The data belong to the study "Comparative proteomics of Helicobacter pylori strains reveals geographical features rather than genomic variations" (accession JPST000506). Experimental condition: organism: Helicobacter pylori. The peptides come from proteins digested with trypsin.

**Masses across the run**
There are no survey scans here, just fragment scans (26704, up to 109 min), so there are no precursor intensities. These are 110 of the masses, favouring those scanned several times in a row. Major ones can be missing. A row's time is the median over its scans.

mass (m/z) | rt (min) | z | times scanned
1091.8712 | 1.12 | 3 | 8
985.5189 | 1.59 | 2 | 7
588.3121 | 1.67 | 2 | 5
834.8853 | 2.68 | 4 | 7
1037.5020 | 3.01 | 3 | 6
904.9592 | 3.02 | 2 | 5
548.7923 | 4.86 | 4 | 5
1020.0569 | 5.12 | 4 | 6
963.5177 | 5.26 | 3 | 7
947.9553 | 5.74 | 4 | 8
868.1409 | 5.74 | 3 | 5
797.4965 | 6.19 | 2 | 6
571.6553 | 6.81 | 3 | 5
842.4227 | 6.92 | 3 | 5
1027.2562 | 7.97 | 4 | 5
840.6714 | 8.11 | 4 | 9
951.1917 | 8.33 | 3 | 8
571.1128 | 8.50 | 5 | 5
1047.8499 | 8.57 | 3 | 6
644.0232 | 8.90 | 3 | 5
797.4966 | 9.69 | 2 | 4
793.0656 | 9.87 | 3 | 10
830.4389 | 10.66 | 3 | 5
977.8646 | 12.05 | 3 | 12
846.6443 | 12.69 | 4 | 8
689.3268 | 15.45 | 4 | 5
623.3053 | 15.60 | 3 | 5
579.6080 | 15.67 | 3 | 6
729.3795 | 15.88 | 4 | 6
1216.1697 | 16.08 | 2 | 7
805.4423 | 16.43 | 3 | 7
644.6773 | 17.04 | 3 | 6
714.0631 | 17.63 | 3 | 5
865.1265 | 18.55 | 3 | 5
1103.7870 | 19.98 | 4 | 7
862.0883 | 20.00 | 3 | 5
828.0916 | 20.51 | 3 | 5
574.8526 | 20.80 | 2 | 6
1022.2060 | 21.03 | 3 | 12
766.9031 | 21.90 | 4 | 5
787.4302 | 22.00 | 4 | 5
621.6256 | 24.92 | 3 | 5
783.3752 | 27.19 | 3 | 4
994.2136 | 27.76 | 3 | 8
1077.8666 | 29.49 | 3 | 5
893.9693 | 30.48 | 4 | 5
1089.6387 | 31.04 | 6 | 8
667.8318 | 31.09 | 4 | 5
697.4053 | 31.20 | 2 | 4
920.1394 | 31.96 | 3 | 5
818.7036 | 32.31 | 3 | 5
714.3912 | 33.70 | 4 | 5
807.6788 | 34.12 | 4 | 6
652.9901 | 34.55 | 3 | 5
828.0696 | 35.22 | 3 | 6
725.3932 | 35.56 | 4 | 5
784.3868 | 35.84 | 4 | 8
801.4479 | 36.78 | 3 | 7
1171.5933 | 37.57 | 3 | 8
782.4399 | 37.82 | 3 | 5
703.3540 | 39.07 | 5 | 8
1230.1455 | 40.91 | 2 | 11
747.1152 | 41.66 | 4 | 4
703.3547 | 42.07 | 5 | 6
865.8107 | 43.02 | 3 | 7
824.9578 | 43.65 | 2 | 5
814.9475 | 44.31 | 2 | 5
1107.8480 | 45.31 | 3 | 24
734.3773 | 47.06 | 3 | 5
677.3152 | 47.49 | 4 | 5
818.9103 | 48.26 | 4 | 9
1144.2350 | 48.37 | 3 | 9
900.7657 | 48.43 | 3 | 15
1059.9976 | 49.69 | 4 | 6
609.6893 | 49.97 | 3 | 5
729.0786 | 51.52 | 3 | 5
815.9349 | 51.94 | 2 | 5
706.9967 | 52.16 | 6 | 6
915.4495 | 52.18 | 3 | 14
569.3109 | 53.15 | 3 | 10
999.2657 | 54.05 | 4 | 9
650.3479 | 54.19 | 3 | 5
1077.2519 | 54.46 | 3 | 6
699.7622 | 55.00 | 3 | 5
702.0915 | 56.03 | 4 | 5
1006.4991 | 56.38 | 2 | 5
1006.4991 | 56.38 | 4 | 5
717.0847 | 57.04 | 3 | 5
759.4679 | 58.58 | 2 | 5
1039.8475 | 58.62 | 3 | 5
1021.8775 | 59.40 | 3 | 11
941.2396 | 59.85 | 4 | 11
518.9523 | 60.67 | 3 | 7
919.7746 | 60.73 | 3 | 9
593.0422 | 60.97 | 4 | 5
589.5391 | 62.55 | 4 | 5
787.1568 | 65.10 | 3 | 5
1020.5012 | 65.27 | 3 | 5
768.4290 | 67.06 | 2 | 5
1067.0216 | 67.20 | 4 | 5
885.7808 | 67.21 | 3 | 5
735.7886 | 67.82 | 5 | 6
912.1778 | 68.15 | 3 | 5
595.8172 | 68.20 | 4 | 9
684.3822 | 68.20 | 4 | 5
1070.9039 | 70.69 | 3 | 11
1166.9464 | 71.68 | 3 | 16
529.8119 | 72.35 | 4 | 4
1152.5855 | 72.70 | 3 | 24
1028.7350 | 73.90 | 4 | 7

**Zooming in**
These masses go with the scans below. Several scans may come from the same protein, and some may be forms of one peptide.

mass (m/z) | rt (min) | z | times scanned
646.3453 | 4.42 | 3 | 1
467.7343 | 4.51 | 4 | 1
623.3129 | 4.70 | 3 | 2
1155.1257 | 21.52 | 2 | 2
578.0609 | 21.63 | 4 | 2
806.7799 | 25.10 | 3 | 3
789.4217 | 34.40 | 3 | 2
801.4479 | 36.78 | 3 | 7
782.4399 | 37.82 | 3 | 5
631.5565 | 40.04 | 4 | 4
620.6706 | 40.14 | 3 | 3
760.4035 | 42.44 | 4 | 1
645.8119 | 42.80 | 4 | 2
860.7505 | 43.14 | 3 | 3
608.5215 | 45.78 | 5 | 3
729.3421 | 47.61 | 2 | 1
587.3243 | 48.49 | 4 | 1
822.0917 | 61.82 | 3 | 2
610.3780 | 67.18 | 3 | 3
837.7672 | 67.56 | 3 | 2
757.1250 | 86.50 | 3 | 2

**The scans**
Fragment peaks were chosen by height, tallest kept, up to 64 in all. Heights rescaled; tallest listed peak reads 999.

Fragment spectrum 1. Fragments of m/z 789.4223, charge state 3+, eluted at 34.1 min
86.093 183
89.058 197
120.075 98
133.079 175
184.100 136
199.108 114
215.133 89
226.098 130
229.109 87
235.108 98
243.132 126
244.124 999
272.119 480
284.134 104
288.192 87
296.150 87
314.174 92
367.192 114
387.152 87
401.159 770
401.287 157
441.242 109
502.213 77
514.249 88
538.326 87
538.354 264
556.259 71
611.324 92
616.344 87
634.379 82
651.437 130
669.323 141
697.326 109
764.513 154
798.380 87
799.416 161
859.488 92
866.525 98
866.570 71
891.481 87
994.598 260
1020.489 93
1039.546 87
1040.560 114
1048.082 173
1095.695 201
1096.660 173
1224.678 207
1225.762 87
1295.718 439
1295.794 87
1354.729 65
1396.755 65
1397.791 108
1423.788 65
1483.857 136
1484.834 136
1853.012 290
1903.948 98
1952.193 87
Interpretation: (+57.02)-DVEIAAINSTAETETLLHLIR (confidence 65%); D(+57.02)VEIAAINSTAETETLLHLIR (confidence 10%); something unlisted (confidence 25%)
These differ only in where the modification sits.
Source protein: a variant or close relative of Type I glyceraldehyde-3-phosphate dehydrogenase (BB451_04040, A0AB73QEW8), if the peptide is right
Fragment ions (best match):
| m/z | ion |
|---|---|
| 243.13 | internal EI |
| 244.12 | a2 |
| 272.12 | b2 |
| 401.16 | b3 |
| 401.29 | y3 |
| 514.25 | b4 |
| 538.35 | y4 |
| 651.44 | y5 |
| 764.51 | y6 |
| 799.42 | y14++ |
| 891.48 | y16++ |
| 994.60 | y8 |
| 1039.55 | y19-NH3++ |
| 1048.08 | y19++ |
| 1224.68 | y10 |
| 1295.72 | y11 |
| 1396.76 | y12 |
| 1853.01 | y17 |

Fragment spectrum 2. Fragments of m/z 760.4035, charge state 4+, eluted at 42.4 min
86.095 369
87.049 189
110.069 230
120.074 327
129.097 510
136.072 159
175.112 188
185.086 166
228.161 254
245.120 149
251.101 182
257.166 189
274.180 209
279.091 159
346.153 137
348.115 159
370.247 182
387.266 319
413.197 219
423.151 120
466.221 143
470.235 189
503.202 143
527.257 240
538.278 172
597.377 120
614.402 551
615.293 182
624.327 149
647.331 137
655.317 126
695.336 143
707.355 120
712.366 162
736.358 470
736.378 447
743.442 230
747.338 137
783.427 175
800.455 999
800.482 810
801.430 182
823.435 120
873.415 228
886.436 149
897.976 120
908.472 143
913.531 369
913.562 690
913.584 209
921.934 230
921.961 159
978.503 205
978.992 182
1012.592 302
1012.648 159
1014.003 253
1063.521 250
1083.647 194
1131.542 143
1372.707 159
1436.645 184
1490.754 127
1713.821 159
Interpretation: (+57.02)-SPLDNKPFEEYLHSQIAVIGENILVR (confidence 20%); SPLDNK(+57.02)PFEEYLHSQIAVIGENILVR (confidence 5%); something unlisted (confidence 75%)
These differ only in where the modification sits.
Source protein: Elongation factor Ts (tsf, P55975), if the peptide is right
Fragment ions (best match):
| m/z | ion |
|---|---|
| 86.10 | immonium L/I |
| 110.07 | immonium H |
| 370.25 | y3-NH3 |
| 387.27 | y3 |
| 470.24 | b8-NH3++ |
| 597.38 | y5-NH3 |
| 614.40 | y5 |
| 695.34 | b6-NH3 |
| 712.37 | b6 |
| 743.44 | y6 |
| 783.43 | y7-NH3 |
| 800.46 | y7 |
| 913.53 | y8 |
| 921.93 | b15++ |
| 1014.00 | b17++ |
| 1063.52 | b18++ |
| 1083.65 | y10 |

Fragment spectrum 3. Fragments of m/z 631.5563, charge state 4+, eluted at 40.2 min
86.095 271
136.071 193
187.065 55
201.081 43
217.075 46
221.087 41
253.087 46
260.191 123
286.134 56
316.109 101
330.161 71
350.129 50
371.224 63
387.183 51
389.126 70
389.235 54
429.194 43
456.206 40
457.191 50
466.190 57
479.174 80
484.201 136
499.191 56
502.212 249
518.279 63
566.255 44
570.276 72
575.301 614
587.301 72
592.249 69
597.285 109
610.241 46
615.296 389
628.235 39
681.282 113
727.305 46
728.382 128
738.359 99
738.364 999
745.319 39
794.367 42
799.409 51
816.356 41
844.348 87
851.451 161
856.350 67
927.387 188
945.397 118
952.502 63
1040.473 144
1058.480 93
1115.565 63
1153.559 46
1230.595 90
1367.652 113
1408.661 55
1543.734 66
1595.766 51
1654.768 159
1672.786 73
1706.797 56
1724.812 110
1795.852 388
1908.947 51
Interpretation: LGDTDLIAEVEHDYTIYGEELK (confidence 99%)
Source protein: Urease subunit beta (ureB, P69996)
Fragment ions:
| m/z | ion |
|---|---|
| 86.10 | immonium L/I |
| 286.13 | b3 |
| 371.22 | y3-H2O |
| 387.18 | b4 |
| 389.24 | y3 |
| 479.17 | internal YGEE |
| 484.20 | b5-H2O |
| 502.21 | b5 |
| 518.28 | y4 |
| 575.30 | y5 |
| 587.30 | a6 |
| 597.29 | b6-H2O |
| 615.30 | b6 |
| 728.38 | b7 |
| 738.36 | y6 |
| 799.41 | b8 |
| 851.45 | y7 |
| 952.50 | y8 |
| 1115.57 | y9 |
| 1230.60 | y10 |
| 1367.65 | y11 |
| 1408.66 | b13 |
| 1595.77 | y13 |
| 1654.77 | b15-H2O |
| 1672.79 | b15 |
| 1706.80 | y14-H2O |
| 1724.81 | y14 |
| 1795.85 | y15 |
| 1908.95 | y16 |

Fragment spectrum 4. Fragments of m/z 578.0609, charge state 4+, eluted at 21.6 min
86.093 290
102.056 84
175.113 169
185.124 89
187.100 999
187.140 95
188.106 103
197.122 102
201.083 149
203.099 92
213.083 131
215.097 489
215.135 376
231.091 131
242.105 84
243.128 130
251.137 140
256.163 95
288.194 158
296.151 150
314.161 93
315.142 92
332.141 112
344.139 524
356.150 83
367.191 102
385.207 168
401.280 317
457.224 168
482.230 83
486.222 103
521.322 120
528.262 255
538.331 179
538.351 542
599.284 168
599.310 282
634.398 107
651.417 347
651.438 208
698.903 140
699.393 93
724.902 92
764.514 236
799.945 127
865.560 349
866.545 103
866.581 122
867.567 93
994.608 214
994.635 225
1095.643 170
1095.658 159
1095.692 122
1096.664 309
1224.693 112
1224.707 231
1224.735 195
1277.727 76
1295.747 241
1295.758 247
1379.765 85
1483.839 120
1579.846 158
Interpretation: DVEIAAINSTAETETLLHLIR (confidence 99%)
Source protein: a variant or close relative of Type I glyceraldehyde-3-phosphate dehydrogenase (BB451_04040, A0AB73QEW8)
Fragment ions:
| m/z | ion |
|---|---|
| 102.06 | immonium E |
| 344.14 | b3 |
| 385.21 | internal EIAA |
| 401.28 | y3 |
| 457.22 | b4 |
| 521.32 | y4-NH3 |
| 528.26 | b5 |
| 538.35 | y4 |
| 599.31 | b6 |
| 634.40 | y5-NH3 |
| 651.44 | y5 |
| 698.90 | y12++ |
| 764.51 | y6 |
| 865.56 | y7 |
| 994.61 | y8 |
| 1095.66 | y9 |
| 1224.69 | y10 |
| 1277.73 | y11-H2O |
| 1295.75 | y11 |
| 1379.77 | y12-NH3 |
| 1483.84 | y13 |
| 1579.85 | y14-H2O |

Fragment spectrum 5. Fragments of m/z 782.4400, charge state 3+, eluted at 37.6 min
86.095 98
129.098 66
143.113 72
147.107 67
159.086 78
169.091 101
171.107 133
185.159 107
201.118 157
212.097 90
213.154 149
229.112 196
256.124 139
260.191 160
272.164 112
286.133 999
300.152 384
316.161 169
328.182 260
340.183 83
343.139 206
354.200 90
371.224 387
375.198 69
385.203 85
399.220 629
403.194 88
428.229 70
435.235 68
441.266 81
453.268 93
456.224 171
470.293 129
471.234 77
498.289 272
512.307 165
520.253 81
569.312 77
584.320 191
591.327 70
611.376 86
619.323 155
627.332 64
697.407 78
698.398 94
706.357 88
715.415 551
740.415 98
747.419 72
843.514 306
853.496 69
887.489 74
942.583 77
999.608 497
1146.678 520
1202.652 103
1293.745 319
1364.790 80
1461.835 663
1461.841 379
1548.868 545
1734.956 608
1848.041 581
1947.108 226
Interpretation: VADLVLWSPAFFGVKPNMIIK (confidence 99%)
Source protein: Urease subunit beta (ureB, P69996)
Fragment ions:
| m/z | ion |
|---|---|
| 86.10 | immonium L/I |
| 399.22 | b4 |
| 498.29 | b5 |
| 569.31 | internal PNMII |
| 611.38 | b6 |
| 619.32 | internal PAFFGV |
| 698.40 | y6-NH3 |
| 715.42 | y6 |
| 843.51 | y7 |
| 942.58 | y8 |
| 999.61 | y9 |
| 1146.68 | y10 |
| 1293.75 | y11 |
| 1364.79 | y12 |
| 1461.84 | y13 |
| 1548.87 | y14 |
| 1734.96 | y15 |
| 1848.04 | y16 |
| 1947.11 | y17 |

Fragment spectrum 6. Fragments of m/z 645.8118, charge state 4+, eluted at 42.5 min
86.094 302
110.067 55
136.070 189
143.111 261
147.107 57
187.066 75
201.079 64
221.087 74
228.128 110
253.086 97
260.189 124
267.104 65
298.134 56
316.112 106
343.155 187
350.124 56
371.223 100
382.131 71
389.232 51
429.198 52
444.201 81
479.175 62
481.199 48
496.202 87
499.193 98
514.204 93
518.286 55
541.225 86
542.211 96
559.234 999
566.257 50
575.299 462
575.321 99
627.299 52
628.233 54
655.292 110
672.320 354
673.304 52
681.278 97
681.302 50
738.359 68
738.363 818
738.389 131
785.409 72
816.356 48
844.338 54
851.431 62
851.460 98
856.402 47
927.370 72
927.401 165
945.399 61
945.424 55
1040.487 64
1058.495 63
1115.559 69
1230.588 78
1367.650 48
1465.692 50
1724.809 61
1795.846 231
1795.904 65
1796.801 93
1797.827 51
Compared with scan 3, this peptide measures about 57.02 Da heavier. The peaks in common include scan 3's y5, y6, y7, y9, y10, y11, y14 and y15. Shifted by that mass: that scan's b3 to 343.16, b4 to 444.20, b5 to 559.23, b6 to 672.32, b7 to 785.41.
Interpretation: (+57.02)-LGDTDLIAEVEHDYTIYGEELK (confidence 75%); something unlisted (confidence 25%)
Source protein: Urease subunit beta (ureB, P69996), if the peptide is right
Fragment ions:
| m/z | ion |
|---|---|
| 86.09 | immonium L/I |
| 316.11 | internal GEE |
| 343.16 | b3 |
| 371.22 | y3-H2O |
| 389.23 | y3 |
| 429.20 | internal AEVE |
| 444.20 | b4 |
| 479.18 | internal YGEE |
| 518.29 | y4 |
| 541.23 | b5-H2O |
| 559.23 | b5 |
| 575.30 | y5 |
| 672.32 | b6 |
| 738.36 | y6 |
| 785.41 | b7 |
| 851.46 | y7 |
| 856.40 | b15-H2O++ |
| 1115.56 | y9 |
| 1230.59 | y10 |
| 1367.65 | y11 |
| 1465.69 | b13 |
| 1724.81 | y14 |
| 1795.85 | y15 |

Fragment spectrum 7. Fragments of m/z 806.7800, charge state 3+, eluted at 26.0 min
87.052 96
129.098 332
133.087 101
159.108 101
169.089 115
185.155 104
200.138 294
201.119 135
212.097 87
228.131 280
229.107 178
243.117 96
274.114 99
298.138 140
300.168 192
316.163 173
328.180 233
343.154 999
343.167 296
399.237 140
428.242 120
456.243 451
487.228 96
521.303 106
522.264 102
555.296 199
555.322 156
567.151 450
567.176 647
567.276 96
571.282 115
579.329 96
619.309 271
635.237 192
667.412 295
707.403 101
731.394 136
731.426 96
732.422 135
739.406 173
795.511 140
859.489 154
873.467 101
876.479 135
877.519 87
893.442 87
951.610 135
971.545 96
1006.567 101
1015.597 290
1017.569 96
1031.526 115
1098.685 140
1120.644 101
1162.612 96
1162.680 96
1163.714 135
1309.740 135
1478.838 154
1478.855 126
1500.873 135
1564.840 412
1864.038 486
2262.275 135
Interpretation: (+57.02)-VADLVLWSPAFFGVKPNM(+15.99)IIK (confidence 85%); something unlisted (confidence 15%)
Source protein: Urease subunit beta (ureB, P69996)
Fragment ions:
| m/z | ion |
|---|---|
| 200.14 | a2 |
| 228.13 | b2 |
| 343.17 | b3 |
| 456.24 | b4 |
| 555.32 | b5 |
| 731.43 | y6 |
| 739.41 | y13++ |
| 795.51 | y7-CH4SO |
| 951.61 | y9-CH4SO |
| 1015.60 | y9 |
| 1162.68 | y10 |
| 1309.74 | y11 |
| 1500.87 | y14-CH4SO |
| 1564.84 | y14 |
| 1864.04 | y16 |
| 2262.28 | y20 |

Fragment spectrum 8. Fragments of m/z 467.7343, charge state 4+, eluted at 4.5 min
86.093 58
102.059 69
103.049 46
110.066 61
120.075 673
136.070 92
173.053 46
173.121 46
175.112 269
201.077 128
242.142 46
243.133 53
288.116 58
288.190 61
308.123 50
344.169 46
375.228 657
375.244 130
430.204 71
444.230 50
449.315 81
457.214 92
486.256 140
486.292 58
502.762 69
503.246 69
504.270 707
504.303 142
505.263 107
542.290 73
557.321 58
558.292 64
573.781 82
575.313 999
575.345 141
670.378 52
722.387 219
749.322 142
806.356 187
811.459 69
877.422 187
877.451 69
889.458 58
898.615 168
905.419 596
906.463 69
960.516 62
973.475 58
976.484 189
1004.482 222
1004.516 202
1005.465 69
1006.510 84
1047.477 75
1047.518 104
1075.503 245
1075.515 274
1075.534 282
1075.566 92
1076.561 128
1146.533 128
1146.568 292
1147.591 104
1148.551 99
Interpretation: N(+0.98)GYLYHGVVAAFAESLR (confidence 95%)
Source protein: Large ribosomal subunit protein uL18 (rplR, P56043)
Fragment ions:
| m/z | ion |
|---|---|
| 173.05 | b2 |
| 288.12 | internal AES |
| 308.12 | a3 |
| 375.23 | y3 |
| 504.27 | y4 |
| 558.29 | y5-NH3 |
| 573.78 | b11++ |
| 575.31 | y5 |
| 722.39 | y6 |
| 749.32 | b6 |
| 806.36 | b7 |
| 877.42 | a8 |
| 905.42 | b8 |
| 976.48 | a9 |
| 1004.48 | b9 |
| 1047.52 | a10 |
| 1075.52 | b10 |
| 1146.57 | b11 |

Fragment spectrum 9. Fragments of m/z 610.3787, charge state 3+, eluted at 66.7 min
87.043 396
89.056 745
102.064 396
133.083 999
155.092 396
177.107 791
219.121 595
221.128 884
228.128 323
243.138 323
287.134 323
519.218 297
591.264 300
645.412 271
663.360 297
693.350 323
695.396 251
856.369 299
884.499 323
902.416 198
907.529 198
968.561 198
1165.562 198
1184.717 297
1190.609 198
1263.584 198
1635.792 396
Interpretation: no confident match

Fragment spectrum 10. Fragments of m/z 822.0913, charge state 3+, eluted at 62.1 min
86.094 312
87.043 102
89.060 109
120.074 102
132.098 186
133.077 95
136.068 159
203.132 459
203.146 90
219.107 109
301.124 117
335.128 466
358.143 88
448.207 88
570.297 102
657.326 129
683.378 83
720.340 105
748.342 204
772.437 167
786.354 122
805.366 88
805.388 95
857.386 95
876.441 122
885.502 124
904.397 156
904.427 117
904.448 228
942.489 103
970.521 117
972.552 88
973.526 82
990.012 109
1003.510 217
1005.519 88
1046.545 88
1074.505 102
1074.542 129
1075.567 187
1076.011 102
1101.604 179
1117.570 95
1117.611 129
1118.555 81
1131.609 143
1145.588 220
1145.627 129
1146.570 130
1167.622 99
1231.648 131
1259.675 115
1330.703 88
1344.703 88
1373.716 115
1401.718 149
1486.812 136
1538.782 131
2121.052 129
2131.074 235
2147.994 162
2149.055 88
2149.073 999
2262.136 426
Interpretation: NGYLYHGVVAAFAESLRENGIAL (confidence 99%)
Source protein: Large ribosomal subunit protein uL18 (rplR, P56043)
Fragment ions:
| m/z | ion |
|---|---|
| 748.34 | b6 |
| 772.44 | y7 |
| 805.37 | b7 |
| 876.44 | a8 |
| 904.43 | b8 |
| 972.55 | y9 |
| 1003.51 | b9 |
| 1046.55 | a10 |
| 1074.54 | b10 |
| 1101.60 | y10 |
| 1145.59 | b11 |
| 1373.72 | y13-NH3 |
| 2121.05 | a20 |
| 2131.07 | b20-H2O |
| 2149.06 | b20 |
| 2262.14 | b21 |

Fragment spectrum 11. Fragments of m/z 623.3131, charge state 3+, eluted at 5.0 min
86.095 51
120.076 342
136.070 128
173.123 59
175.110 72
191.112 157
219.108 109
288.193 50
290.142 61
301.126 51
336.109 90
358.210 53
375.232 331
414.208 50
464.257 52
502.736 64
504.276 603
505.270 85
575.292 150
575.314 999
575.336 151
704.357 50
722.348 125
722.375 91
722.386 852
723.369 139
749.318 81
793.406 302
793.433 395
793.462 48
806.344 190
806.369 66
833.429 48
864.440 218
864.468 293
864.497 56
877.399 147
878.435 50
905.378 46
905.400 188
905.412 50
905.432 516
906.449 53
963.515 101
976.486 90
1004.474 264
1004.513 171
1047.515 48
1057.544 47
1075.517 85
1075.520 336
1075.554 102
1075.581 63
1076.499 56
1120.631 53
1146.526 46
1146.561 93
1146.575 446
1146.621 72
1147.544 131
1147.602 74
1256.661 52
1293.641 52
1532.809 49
Same neutral mass as scan 8, at another charge and at about the same time. Shared peaks include that scan's b8, b9, b10, b11, y3, y4, y5 and y6.
Interpretation: N(+0.98)GYLYHGVVAAFAESLR (confidence 98%)
Source protein: Large ribosomal subunit protein uL18 (rplR, P56043)
Fragment ions:
| m/z | ion |
|---|---|
| 86.10 | immonium L/I |
| 301.13 | internal YH |
| 358.21 | y3-NH3 |
| 375.23 | y3 |
| 502.74 | b9++ |
| 504.28 | y4 |
| 575.31 | y5 |
| 722.39 | y6 |
| 749.32 | b6 |
| 793.43 | y7 |
| 806.34 | b7 |
| 864.47 | y8 |
| 905.41 | b8 |
| 963.52 | y9 |
| 976.49 | a9 |
| 1004.47 | b9 |
| 1075.52 | b10 |
| 1146.56 | b11 |
| 1256.66 | y12 |
| 1293.64 | b12 |
| 1532.81 | y14 |

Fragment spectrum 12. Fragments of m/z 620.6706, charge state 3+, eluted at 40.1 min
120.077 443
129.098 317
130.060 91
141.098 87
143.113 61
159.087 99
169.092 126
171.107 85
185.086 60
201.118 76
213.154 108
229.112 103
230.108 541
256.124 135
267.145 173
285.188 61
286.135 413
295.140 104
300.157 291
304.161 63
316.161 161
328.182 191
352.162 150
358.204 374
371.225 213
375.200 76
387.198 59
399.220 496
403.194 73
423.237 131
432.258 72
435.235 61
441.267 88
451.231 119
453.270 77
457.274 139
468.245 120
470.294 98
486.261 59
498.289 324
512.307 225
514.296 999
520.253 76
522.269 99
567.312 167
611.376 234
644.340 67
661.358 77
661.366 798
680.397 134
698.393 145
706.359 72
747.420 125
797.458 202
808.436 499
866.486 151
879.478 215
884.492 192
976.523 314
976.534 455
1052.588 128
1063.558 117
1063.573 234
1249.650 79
Relative to scan 5, the neutral mass is about 485.31 Da lighter. Recurring here: that scan's b4, b5 and b6. Moved by the same mass: that scan's y7 to 358.20 (y3 here), y8 to 457.27 (y4 here), y9 to 514.30 (y5 here), y10 to 661.37 (y6 here), y11 to 808.44 (y7 here).
Interpretation: VADLVLWSPAFFGVKPN (confidence 99%)
Source protein: Urease subunit beta (ureB, P69996)
Fragment ions:
| m/z | ion |
|---|---|
| 286.14 | b3 |
| 300.16 | internal ADL |
| 352.16 | internal FFG |
| 358.20 | y3 |
| 399.22 | b4 |
| 403.19 | internal SPAF |
| 432.26 | internal FGVK |
| 441.27 | internal DLVL |
| 451.23 | internal FFGV |
| 457.27 | y4 |
| 470.29 | a5 |
| 498.29 | b5 |
| 514.30 | y5 |
| 520.25 | internal PAFFG |
| 611.38 | b6 |
| 644.34 | y6-NH3 |
| 661.37 | y6 |
| 797.46 | b7 |
| 808.44 | y7 |
| 866.49 | b8-H2O |
| 879.48 | y8 |
| 884.49 | b8 |
| 976.52 | y9 |
| 1052.59 | b10 |
| 1063.56 | y10 |
| 1249.65 | y11 |

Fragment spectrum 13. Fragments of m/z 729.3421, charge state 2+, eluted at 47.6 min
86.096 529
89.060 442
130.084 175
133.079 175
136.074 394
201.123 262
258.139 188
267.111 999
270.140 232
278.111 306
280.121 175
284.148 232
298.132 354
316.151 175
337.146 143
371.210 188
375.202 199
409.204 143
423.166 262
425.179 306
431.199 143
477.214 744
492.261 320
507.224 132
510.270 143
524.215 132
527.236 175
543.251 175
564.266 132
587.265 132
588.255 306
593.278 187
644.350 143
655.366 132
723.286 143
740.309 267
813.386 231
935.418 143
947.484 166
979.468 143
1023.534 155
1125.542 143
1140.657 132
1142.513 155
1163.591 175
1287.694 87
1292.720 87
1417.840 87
Interpretation: unidentified

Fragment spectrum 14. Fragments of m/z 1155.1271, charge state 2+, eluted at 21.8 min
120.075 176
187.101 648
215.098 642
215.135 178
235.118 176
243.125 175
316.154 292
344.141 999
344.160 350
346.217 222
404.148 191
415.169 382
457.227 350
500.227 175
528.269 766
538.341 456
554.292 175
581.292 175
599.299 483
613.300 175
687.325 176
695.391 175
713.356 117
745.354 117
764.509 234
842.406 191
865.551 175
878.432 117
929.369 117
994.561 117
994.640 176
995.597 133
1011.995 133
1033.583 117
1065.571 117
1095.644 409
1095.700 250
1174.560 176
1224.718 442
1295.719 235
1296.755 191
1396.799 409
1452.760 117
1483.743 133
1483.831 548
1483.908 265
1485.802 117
The same neutral mass as scan 4, at another charge and at about the same time. Recurring here: that scan's b6, y4, y6, y7, y9, y10, y11 and y13.
Interpretation: DVEIAAINSTAETETLLHLIR (confidence 99%)
Source protein: a variant or close relative of Type I glyceraldehyde-3-phosphate dehydrogenase (BB451_04040, A0AB73QEW8)
Fragment ions:
| m/z | ion |
|---|---|
| 215.10 | b2 |
| 215.14 | internal TL |
| 316.15 | a3 |
| 344.14 | b3 |
| 457.23 | b4 |
| 528.27 | b5 |
| 538.34 | y4 |
| 581.29 | b6-H2O |
| 599.30 | b6 |
| 764.51 | y6 |
| 865.55 | y7 |
| 1095.64 | y9 |
| 1224.72 | y10 |
| 1295.72 | y11 |
| 1396.80 | y12 |
| 1483.83 | y13 |

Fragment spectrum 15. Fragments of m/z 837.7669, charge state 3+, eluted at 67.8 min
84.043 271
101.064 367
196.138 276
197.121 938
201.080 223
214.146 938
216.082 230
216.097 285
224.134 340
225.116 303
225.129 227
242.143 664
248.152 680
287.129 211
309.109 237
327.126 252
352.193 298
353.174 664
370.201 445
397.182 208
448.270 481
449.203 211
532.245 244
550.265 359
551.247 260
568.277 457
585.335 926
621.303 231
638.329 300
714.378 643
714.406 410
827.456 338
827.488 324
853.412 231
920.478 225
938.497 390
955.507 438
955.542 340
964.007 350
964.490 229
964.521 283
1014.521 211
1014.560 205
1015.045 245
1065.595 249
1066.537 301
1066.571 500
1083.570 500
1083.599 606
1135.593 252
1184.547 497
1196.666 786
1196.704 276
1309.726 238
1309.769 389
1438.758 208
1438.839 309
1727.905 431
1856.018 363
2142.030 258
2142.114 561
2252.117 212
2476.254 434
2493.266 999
Interpretation: QLQNTAQSMAELLQQIEHSITK (confidence 99%)
Source protein: Membrane protein (AA973_05175, A0A1A9HB57)
Fragment ions:
| m/z | ion |
|---|---|
| 84.04 | immonium E-H2O |
| 352.19 | b3-H2O |
| 370.20 | b3 |
| 448.27 | y4 |
| 568.28 | b5-NH3 |
| 585.34 | y5 |
| 638.33 | b6-H2O |
| 714.38 | y6 |
| 827.46 | y7 |
| 853.41 | b8-H2O |
| 938.50 | y8-NH3 |
| 955.51 | y8 |
| 964.01 | y17++ |
| 1014.52 | y18++ |
| 1066.54 | y9-NH3 |
| 1083.57 | y9 |
| 1135.59 | y20++ |
| 1184.55 | b11-H2O |
| 1196.67 | y10 |
| 1309.73 | y11 |
| 1727.91 | y15 |
| 2142.11 | y19 |
| 2252.12 | y20-H2O |

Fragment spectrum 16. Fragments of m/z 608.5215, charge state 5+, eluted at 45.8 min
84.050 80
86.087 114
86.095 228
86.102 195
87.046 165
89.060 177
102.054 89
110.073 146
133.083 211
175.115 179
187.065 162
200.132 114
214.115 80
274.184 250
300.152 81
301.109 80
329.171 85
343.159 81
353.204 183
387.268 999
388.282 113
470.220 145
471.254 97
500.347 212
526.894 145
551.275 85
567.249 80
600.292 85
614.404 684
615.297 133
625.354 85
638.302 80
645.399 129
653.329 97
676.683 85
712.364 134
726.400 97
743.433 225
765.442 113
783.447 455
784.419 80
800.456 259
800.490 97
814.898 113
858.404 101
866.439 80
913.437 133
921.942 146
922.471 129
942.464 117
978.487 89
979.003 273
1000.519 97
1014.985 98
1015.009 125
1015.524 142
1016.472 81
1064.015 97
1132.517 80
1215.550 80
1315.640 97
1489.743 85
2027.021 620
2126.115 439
Interpretation: (+57.02)-SPLDNKPFEEYLHSQIAVIGENILVR (confidence 40%); something unlisted (confidence 60%)
Source protein: Elongation factor Ts (tsf, P55975), if the peptide is right
Fragment ions:
| m/z | ion |
|---|---|
| 86.10 | immonium L/I |
| 102.05 | immonium E |
| 110.07 | immonium H |
| 175.12 | y1 |
| 214.12 | a2 |
| 274.18 | y2 |
| 300.15 | internal IGE |
| 343.16 | internal LDN |
| 387.27 | y3 |
| 470.22 | b4 |
| 471.25 | internal LDNK |
| 500.35 | y4 |
| 567.25 | b5-NH3 |
| 614.40 | y5 |
| 712.36 | b6 |
| 726.40 | y6-NH3 |
| 743.43 | y6 |
| 783.45 | y7-NH3 |
| 800.46 | y7 |
| 913.44 | b15-NH3++ |
| 921.94 | b15++ |
| 922.47 | b24+++ |
| 978.49 | b16++ |
| 2027.02 | b17 |

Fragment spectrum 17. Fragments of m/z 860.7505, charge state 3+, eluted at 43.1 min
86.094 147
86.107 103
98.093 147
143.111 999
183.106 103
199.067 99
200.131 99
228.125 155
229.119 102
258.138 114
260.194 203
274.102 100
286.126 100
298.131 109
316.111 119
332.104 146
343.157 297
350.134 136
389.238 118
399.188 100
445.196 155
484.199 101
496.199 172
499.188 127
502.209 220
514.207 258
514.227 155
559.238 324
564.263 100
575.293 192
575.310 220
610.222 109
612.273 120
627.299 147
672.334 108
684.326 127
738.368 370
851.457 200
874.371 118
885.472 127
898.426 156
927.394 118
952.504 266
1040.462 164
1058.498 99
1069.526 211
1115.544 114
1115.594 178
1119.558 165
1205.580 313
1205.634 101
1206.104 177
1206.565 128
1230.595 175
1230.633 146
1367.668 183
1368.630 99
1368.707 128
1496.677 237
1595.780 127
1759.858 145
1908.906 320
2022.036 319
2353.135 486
Relative to scan 3, the neutral mass is about 57.03 Da heavier. The peaks in common include that scan's y5, y6, y7, y8, y9, y10, y11 and y13. Moved by the same mass: scan 3's b5 to 559.24.
Interpretation: (+57.02)-LGDTDLIAEVEHDYTIYGEELK (confidence 85%); something unlisted (confidence 15%)
Source protein: Urease subunit beta (ureB, P69996)
Fragment ions:
| m/z | ion |
|---|---|
| 86.09 | immonium L/I |
| 229.12 | internal DL |
| 260.19 | y2 |
| 274.10 | internal GDT |
| 343.16 | b3 |
| 350.13 | internal YGE |
| 389.24 | y3 |
| 445.20 | internal DTDL |
| 559.24 | b5 |
| 575.31 | y5 |
| 684.33 | y11++ |
| 738.37 | y6 |
| 851.46 | y7 |
| 898.43 | y15++ |
| 952.50 | y8 |
| 1115.54 | y9 |
| 1119.56 | y19++ |
| 1205.58 | y21++ |
| 1230.60 | y10 |
| 1367.67 | y11 |
| 1496.68 | y12 |
| 1595.78 | y13 |
| 1908.91 | y16 |
| 2022.04 | y17 |
| 2353.14 | y20 |

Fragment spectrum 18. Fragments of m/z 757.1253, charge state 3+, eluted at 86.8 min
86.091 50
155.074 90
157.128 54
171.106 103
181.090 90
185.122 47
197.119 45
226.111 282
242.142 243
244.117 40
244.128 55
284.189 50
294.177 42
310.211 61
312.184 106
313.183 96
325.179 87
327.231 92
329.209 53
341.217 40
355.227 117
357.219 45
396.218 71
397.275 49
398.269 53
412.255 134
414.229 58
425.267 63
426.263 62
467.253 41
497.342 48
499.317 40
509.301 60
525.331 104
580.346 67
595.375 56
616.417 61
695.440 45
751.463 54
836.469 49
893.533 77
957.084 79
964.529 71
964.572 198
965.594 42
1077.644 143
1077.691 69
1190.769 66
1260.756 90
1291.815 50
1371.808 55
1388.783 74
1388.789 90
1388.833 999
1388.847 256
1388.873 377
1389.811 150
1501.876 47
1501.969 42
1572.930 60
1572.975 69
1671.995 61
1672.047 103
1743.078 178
Interpretation: ATALGLAVAIPTLIAYNSLLRK (confidence 99%)
Source protein: Biopolymer transport protein ExbB (exbB, O25897)
Fragment ions:
| m/z | ion |
|---|---|
| 244.13 | b3 |
| 357.22 | b4 |
| 396.22 | b5-H2O |
| 414.23 | b5 |
| 509.30 | b6-H2O |
| 580.35 | b7-H2O |
| 616.42 | y5 |
| 751.46 | y13++ |
| 893.53 | y7 |
| 957.08 | y18++ |
| 964.57 | y8 |
| 1077.64 | y9 |
| 1371.81 | y12-NH3 |
| 1388.83 | y12 |
| 1572.93 | y14 |
| 1672.00 | y15 |
| 1743.08 | y16 |

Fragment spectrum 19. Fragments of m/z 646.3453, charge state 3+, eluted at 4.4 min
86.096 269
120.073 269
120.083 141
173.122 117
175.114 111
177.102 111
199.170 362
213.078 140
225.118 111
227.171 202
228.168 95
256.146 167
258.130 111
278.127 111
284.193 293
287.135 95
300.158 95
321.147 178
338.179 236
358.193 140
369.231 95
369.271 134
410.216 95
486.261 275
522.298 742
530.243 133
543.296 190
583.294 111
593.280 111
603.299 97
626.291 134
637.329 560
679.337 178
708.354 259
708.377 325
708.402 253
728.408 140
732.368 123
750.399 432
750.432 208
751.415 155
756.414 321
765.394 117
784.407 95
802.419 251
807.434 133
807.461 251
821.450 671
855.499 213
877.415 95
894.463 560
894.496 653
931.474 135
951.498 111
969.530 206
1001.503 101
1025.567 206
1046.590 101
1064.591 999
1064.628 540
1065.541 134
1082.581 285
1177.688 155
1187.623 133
Interpretation: VLIC(+57.02)GVGGVGGFALDALYR (confidence 99%)
Source protein: ThiF family protein MoeB (moeB, A0A7G1HR67)
Fragment ions:
| m/z | ion |
|---|---|
| 86.10 | immonium L/I |
| 120.08 | immonium F |
| 300.16 | internal ALD |
| 338.18 | y2 |
| 522.30 | y4 |
| 543.30 | b5 |
| 637.33 | y5 |
| 728.41 | a8 |
| 756.41 | b8 |
| 821.45 | y7 |
| 894.50 | b10-H2O |
| 951.50 | b11-H2O |
| 969.53 | b11 |
| 1065.54 | y10-NH3 |
| 1082.58 | y10 |
| 1187.62 | b13 |

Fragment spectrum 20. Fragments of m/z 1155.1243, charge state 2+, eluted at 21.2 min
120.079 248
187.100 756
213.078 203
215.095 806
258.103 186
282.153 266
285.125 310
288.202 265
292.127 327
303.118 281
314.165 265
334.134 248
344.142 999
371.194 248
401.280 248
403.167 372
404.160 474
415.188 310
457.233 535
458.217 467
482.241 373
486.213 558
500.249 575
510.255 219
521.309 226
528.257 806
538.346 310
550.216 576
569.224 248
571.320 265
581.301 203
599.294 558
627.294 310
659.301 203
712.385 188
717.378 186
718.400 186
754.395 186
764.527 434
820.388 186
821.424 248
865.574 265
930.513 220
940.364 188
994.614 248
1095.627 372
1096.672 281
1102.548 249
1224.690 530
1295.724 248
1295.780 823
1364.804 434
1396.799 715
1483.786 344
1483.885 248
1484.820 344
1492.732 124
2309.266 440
Same precursor as scan 14. The peaks in common include that scan's b3, b4, b5, b6, y4, y6, y11 and y12.
Interpretation: DVEIAAINSTAETETLLHLIR (confidence 99%)
Source protein: a variant or close relative of Type I glyceraldehyde-3-phosphate dehydrogenase (BB451_04040, A0AB73QEW8)
Fragment ions:
| m/z | ion |
|---|---|
| 288.20 | y2 |
| 344.14 | b3 |
| 401.28 | y3 |
| 457.23 | b4 |
| 510.26 | b5-H2O |
| 528.26 | b5 |
| 538.35 | y4 |
| 581.30 | b6-H2O |
| 599.29 | b6 |
| 712.39 | b7 |
| 764.53 | y6 |
| 865.57 | y7 |
| 994.61 | y8 |
| 1224.69 | y10 |
| 1295.72 | y11 |
| 1396.80 | y12 |
| 1483.79 | y13 |

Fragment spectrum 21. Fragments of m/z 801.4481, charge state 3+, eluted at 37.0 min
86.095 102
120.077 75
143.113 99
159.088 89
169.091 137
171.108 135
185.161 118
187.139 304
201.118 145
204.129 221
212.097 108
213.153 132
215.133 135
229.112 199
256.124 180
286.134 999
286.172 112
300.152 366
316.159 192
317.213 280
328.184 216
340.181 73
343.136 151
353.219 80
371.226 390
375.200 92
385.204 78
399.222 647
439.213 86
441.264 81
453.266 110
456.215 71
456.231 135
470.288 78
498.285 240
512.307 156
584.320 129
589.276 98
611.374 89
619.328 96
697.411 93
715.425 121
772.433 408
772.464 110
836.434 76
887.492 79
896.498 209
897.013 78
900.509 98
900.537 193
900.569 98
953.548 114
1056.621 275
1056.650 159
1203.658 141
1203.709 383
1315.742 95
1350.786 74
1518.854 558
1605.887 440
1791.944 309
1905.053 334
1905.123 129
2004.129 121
Interpretation: VADLVLWSPAFFGVK(+57.02)PNMIIK (confidence 40%); VADLVLWSPAFFGVKPNM(+57.02)IIK (confidence 15%); VADLVLWSPAFFGVKPNMIIK(+57.02) (confidence 15%); something unlisted (confidence 30%)
These differ only in where the modification sits.
Source protein: Urease subunit beta (ureB, P69996), if the peptide is right
Fragment ions (best match):
| m/z | ion |
|---|---|
| 86.10 | immonium L/I |
| 399.22 | b4 |
| 456.23 | internal PNMI |
| 498.29 | b5 |
| 611.37 | b6 |
| 619.33 | internal PAFFGV |
| 715.43 | y6 |
| 887.49 | y15-H2O++ |
| 896.50 | y15++ |
| 900.54 | y7 |
| 1056.62 | y9 |
| 1203.71 | y10 |
| 1350.79 | y11 |
| 1518.85 | y13 |
| 1605.89 | y14 |
| 1791.94 | y15 |
| 1905.05 | y16 |
| 2004.13 | y17 |

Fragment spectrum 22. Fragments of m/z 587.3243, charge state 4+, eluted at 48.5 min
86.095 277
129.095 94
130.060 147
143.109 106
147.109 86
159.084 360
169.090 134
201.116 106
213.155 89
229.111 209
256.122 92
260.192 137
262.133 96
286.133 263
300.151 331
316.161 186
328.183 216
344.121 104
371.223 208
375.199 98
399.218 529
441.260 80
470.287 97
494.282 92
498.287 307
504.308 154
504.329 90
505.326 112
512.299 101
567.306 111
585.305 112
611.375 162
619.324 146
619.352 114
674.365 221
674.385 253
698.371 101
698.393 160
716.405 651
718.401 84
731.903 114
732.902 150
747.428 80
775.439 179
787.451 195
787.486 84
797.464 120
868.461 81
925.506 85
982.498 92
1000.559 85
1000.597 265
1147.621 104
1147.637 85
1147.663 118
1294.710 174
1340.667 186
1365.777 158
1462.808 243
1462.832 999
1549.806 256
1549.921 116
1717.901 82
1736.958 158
Against scan 5, the neutral mass is about 0.97 Da heavier. Recurring here: that scan's b4, b5 and b6. Shifted by that mass: that scan's y9 to 1000.60, y10 to 1147.66, y11 to 1294.71, y12 to 1365.78, y13 to 1462.81.
Interpretation: VADLVLWSPAFFGVKPN(+0.98)MIIK (confidence 98%)
Source protein: Urease subunit beta (ureB, P69996)
Fragment ions:
| m/z | ion |
|---|---|
| 86.10 | immonium L/I |
| 260.19 | y2 |
| 399.22 | b4 |
| 498.29 | b5 |
| 504.33 | y4 |
| 611.38 | b6 |
| 619.32 | internal PAFFGV |
| 619.35 | y5 |
| 716.41 | y6 |
| 731.90 | y13++ |
| 775.44 | y14++ |
| 797.46 | b7 |
| 868.46 | y15++ |
| 1000.60 | y9 |
| 1147.66 | y10 |
| 1294.71 | y11 |
| 1365.78 | y12 |
| 1462.81 | y13 |
| 1717.90 | y15-H2O |

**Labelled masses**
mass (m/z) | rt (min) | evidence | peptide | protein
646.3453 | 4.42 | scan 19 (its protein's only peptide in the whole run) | VLIC(+57.02)GVGGVGGFALDALYR | moeB (rests on one peptide)
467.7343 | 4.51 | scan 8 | N(+0.98)GYLYHGVVAAFAESLR | rplR
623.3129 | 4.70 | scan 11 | N(+0.98)GYLYHGVVAAFAESLR | rplR
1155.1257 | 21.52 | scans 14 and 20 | DVEIAAINSTAETETLLHLIR | a variant or close relative of Type I glyceraldehyde-3-phosphate dehydrogenase (A0AB73QEW8)
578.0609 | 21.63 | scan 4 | DVEIAAINSTAETETLLHLIR | a variant or close relative of Type I glyceraldehyde-3-phosphate dehydrogenase (A0AB73QEW8)
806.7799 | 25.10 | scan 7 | (+57.02)-VADLVLWSPAFFGVKPNM(+15.99)IIK | ureB
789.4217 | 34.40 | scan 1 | (+57.02)-DVEIAAINSTAETETLLHLIR (uncertain) | a variant or close relative of Type I glyceraldehyde-3-phosphate dehydrogenase (A0AB73QEW8), if the peptide is right
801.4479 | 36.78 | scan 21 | VADLVLWSPAFFGVK(+57.02)PNMIIK (only a guess) | ureB, if the peptide is right
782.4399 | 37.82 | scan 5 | VADLVLWSPAFFGVKPNMIIK | ureB
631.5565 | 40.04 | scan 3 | LGDTDLIAEVEHDYTIYGEELK | ureB
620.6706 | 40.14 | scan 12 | VADLVLWSPAFFGVKPN | ureB
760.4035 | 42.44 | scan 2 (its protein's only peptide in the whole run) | (+57.02)-SPLDNKPFEEYLHSQIAVIGENILVR (only a guess) | tsf, if the peptide is right (rests on one peptide)
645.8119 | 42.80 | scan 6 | (+57.02)-LGDTDLIAEVEHDYTIYGEELK (uncertain) | ureB, if the peptide is right
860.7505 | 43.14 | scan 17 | (+57.02)-LGDTDLIAEVEHDYTIYGEELK | ureB
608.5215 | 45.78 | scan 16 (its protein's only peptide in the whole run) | (+57.02)-SPLDNKPFEEYLHSQIAVIGENILVR (only a guess) | tsf, if the peptide is right (rests on one peptide)
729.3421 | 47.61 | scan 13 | unknown | -
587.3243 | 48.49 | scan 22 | VADLVLWSPAFFGVKPN(+0.98)MIIK | ureB
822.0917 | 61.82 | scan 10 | NGYLYHGVVAAFAESLRENGIAL | rplR
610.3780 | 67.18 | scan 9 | unknown | -
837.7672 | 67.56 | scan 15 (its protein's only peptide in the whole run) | QLQNTAQSMAELLQQIEHSITK | Membrane protein (A0A1A9HB57) (rests on one peptide)
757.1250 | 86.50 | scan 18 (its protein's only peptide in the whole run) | ATALGLAVAIPTLIAYNSLLRK | exbB (rests on one peptide)

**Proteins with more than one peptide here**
- Scans 3, 5, 7, 12, 17 and 22: 3 peptides of Urease subunit beta (ureB, P69996). These scans cover residues 23-44 and 431-451 of its 569 residues. Scans 6 and 21 may belong here too.
- Scans 8, 10 and 11: 2 peptides of Large ribosomal subunit protein uL18 (rplR, P56043). These scans cover residues 97-119 of its 119 residues.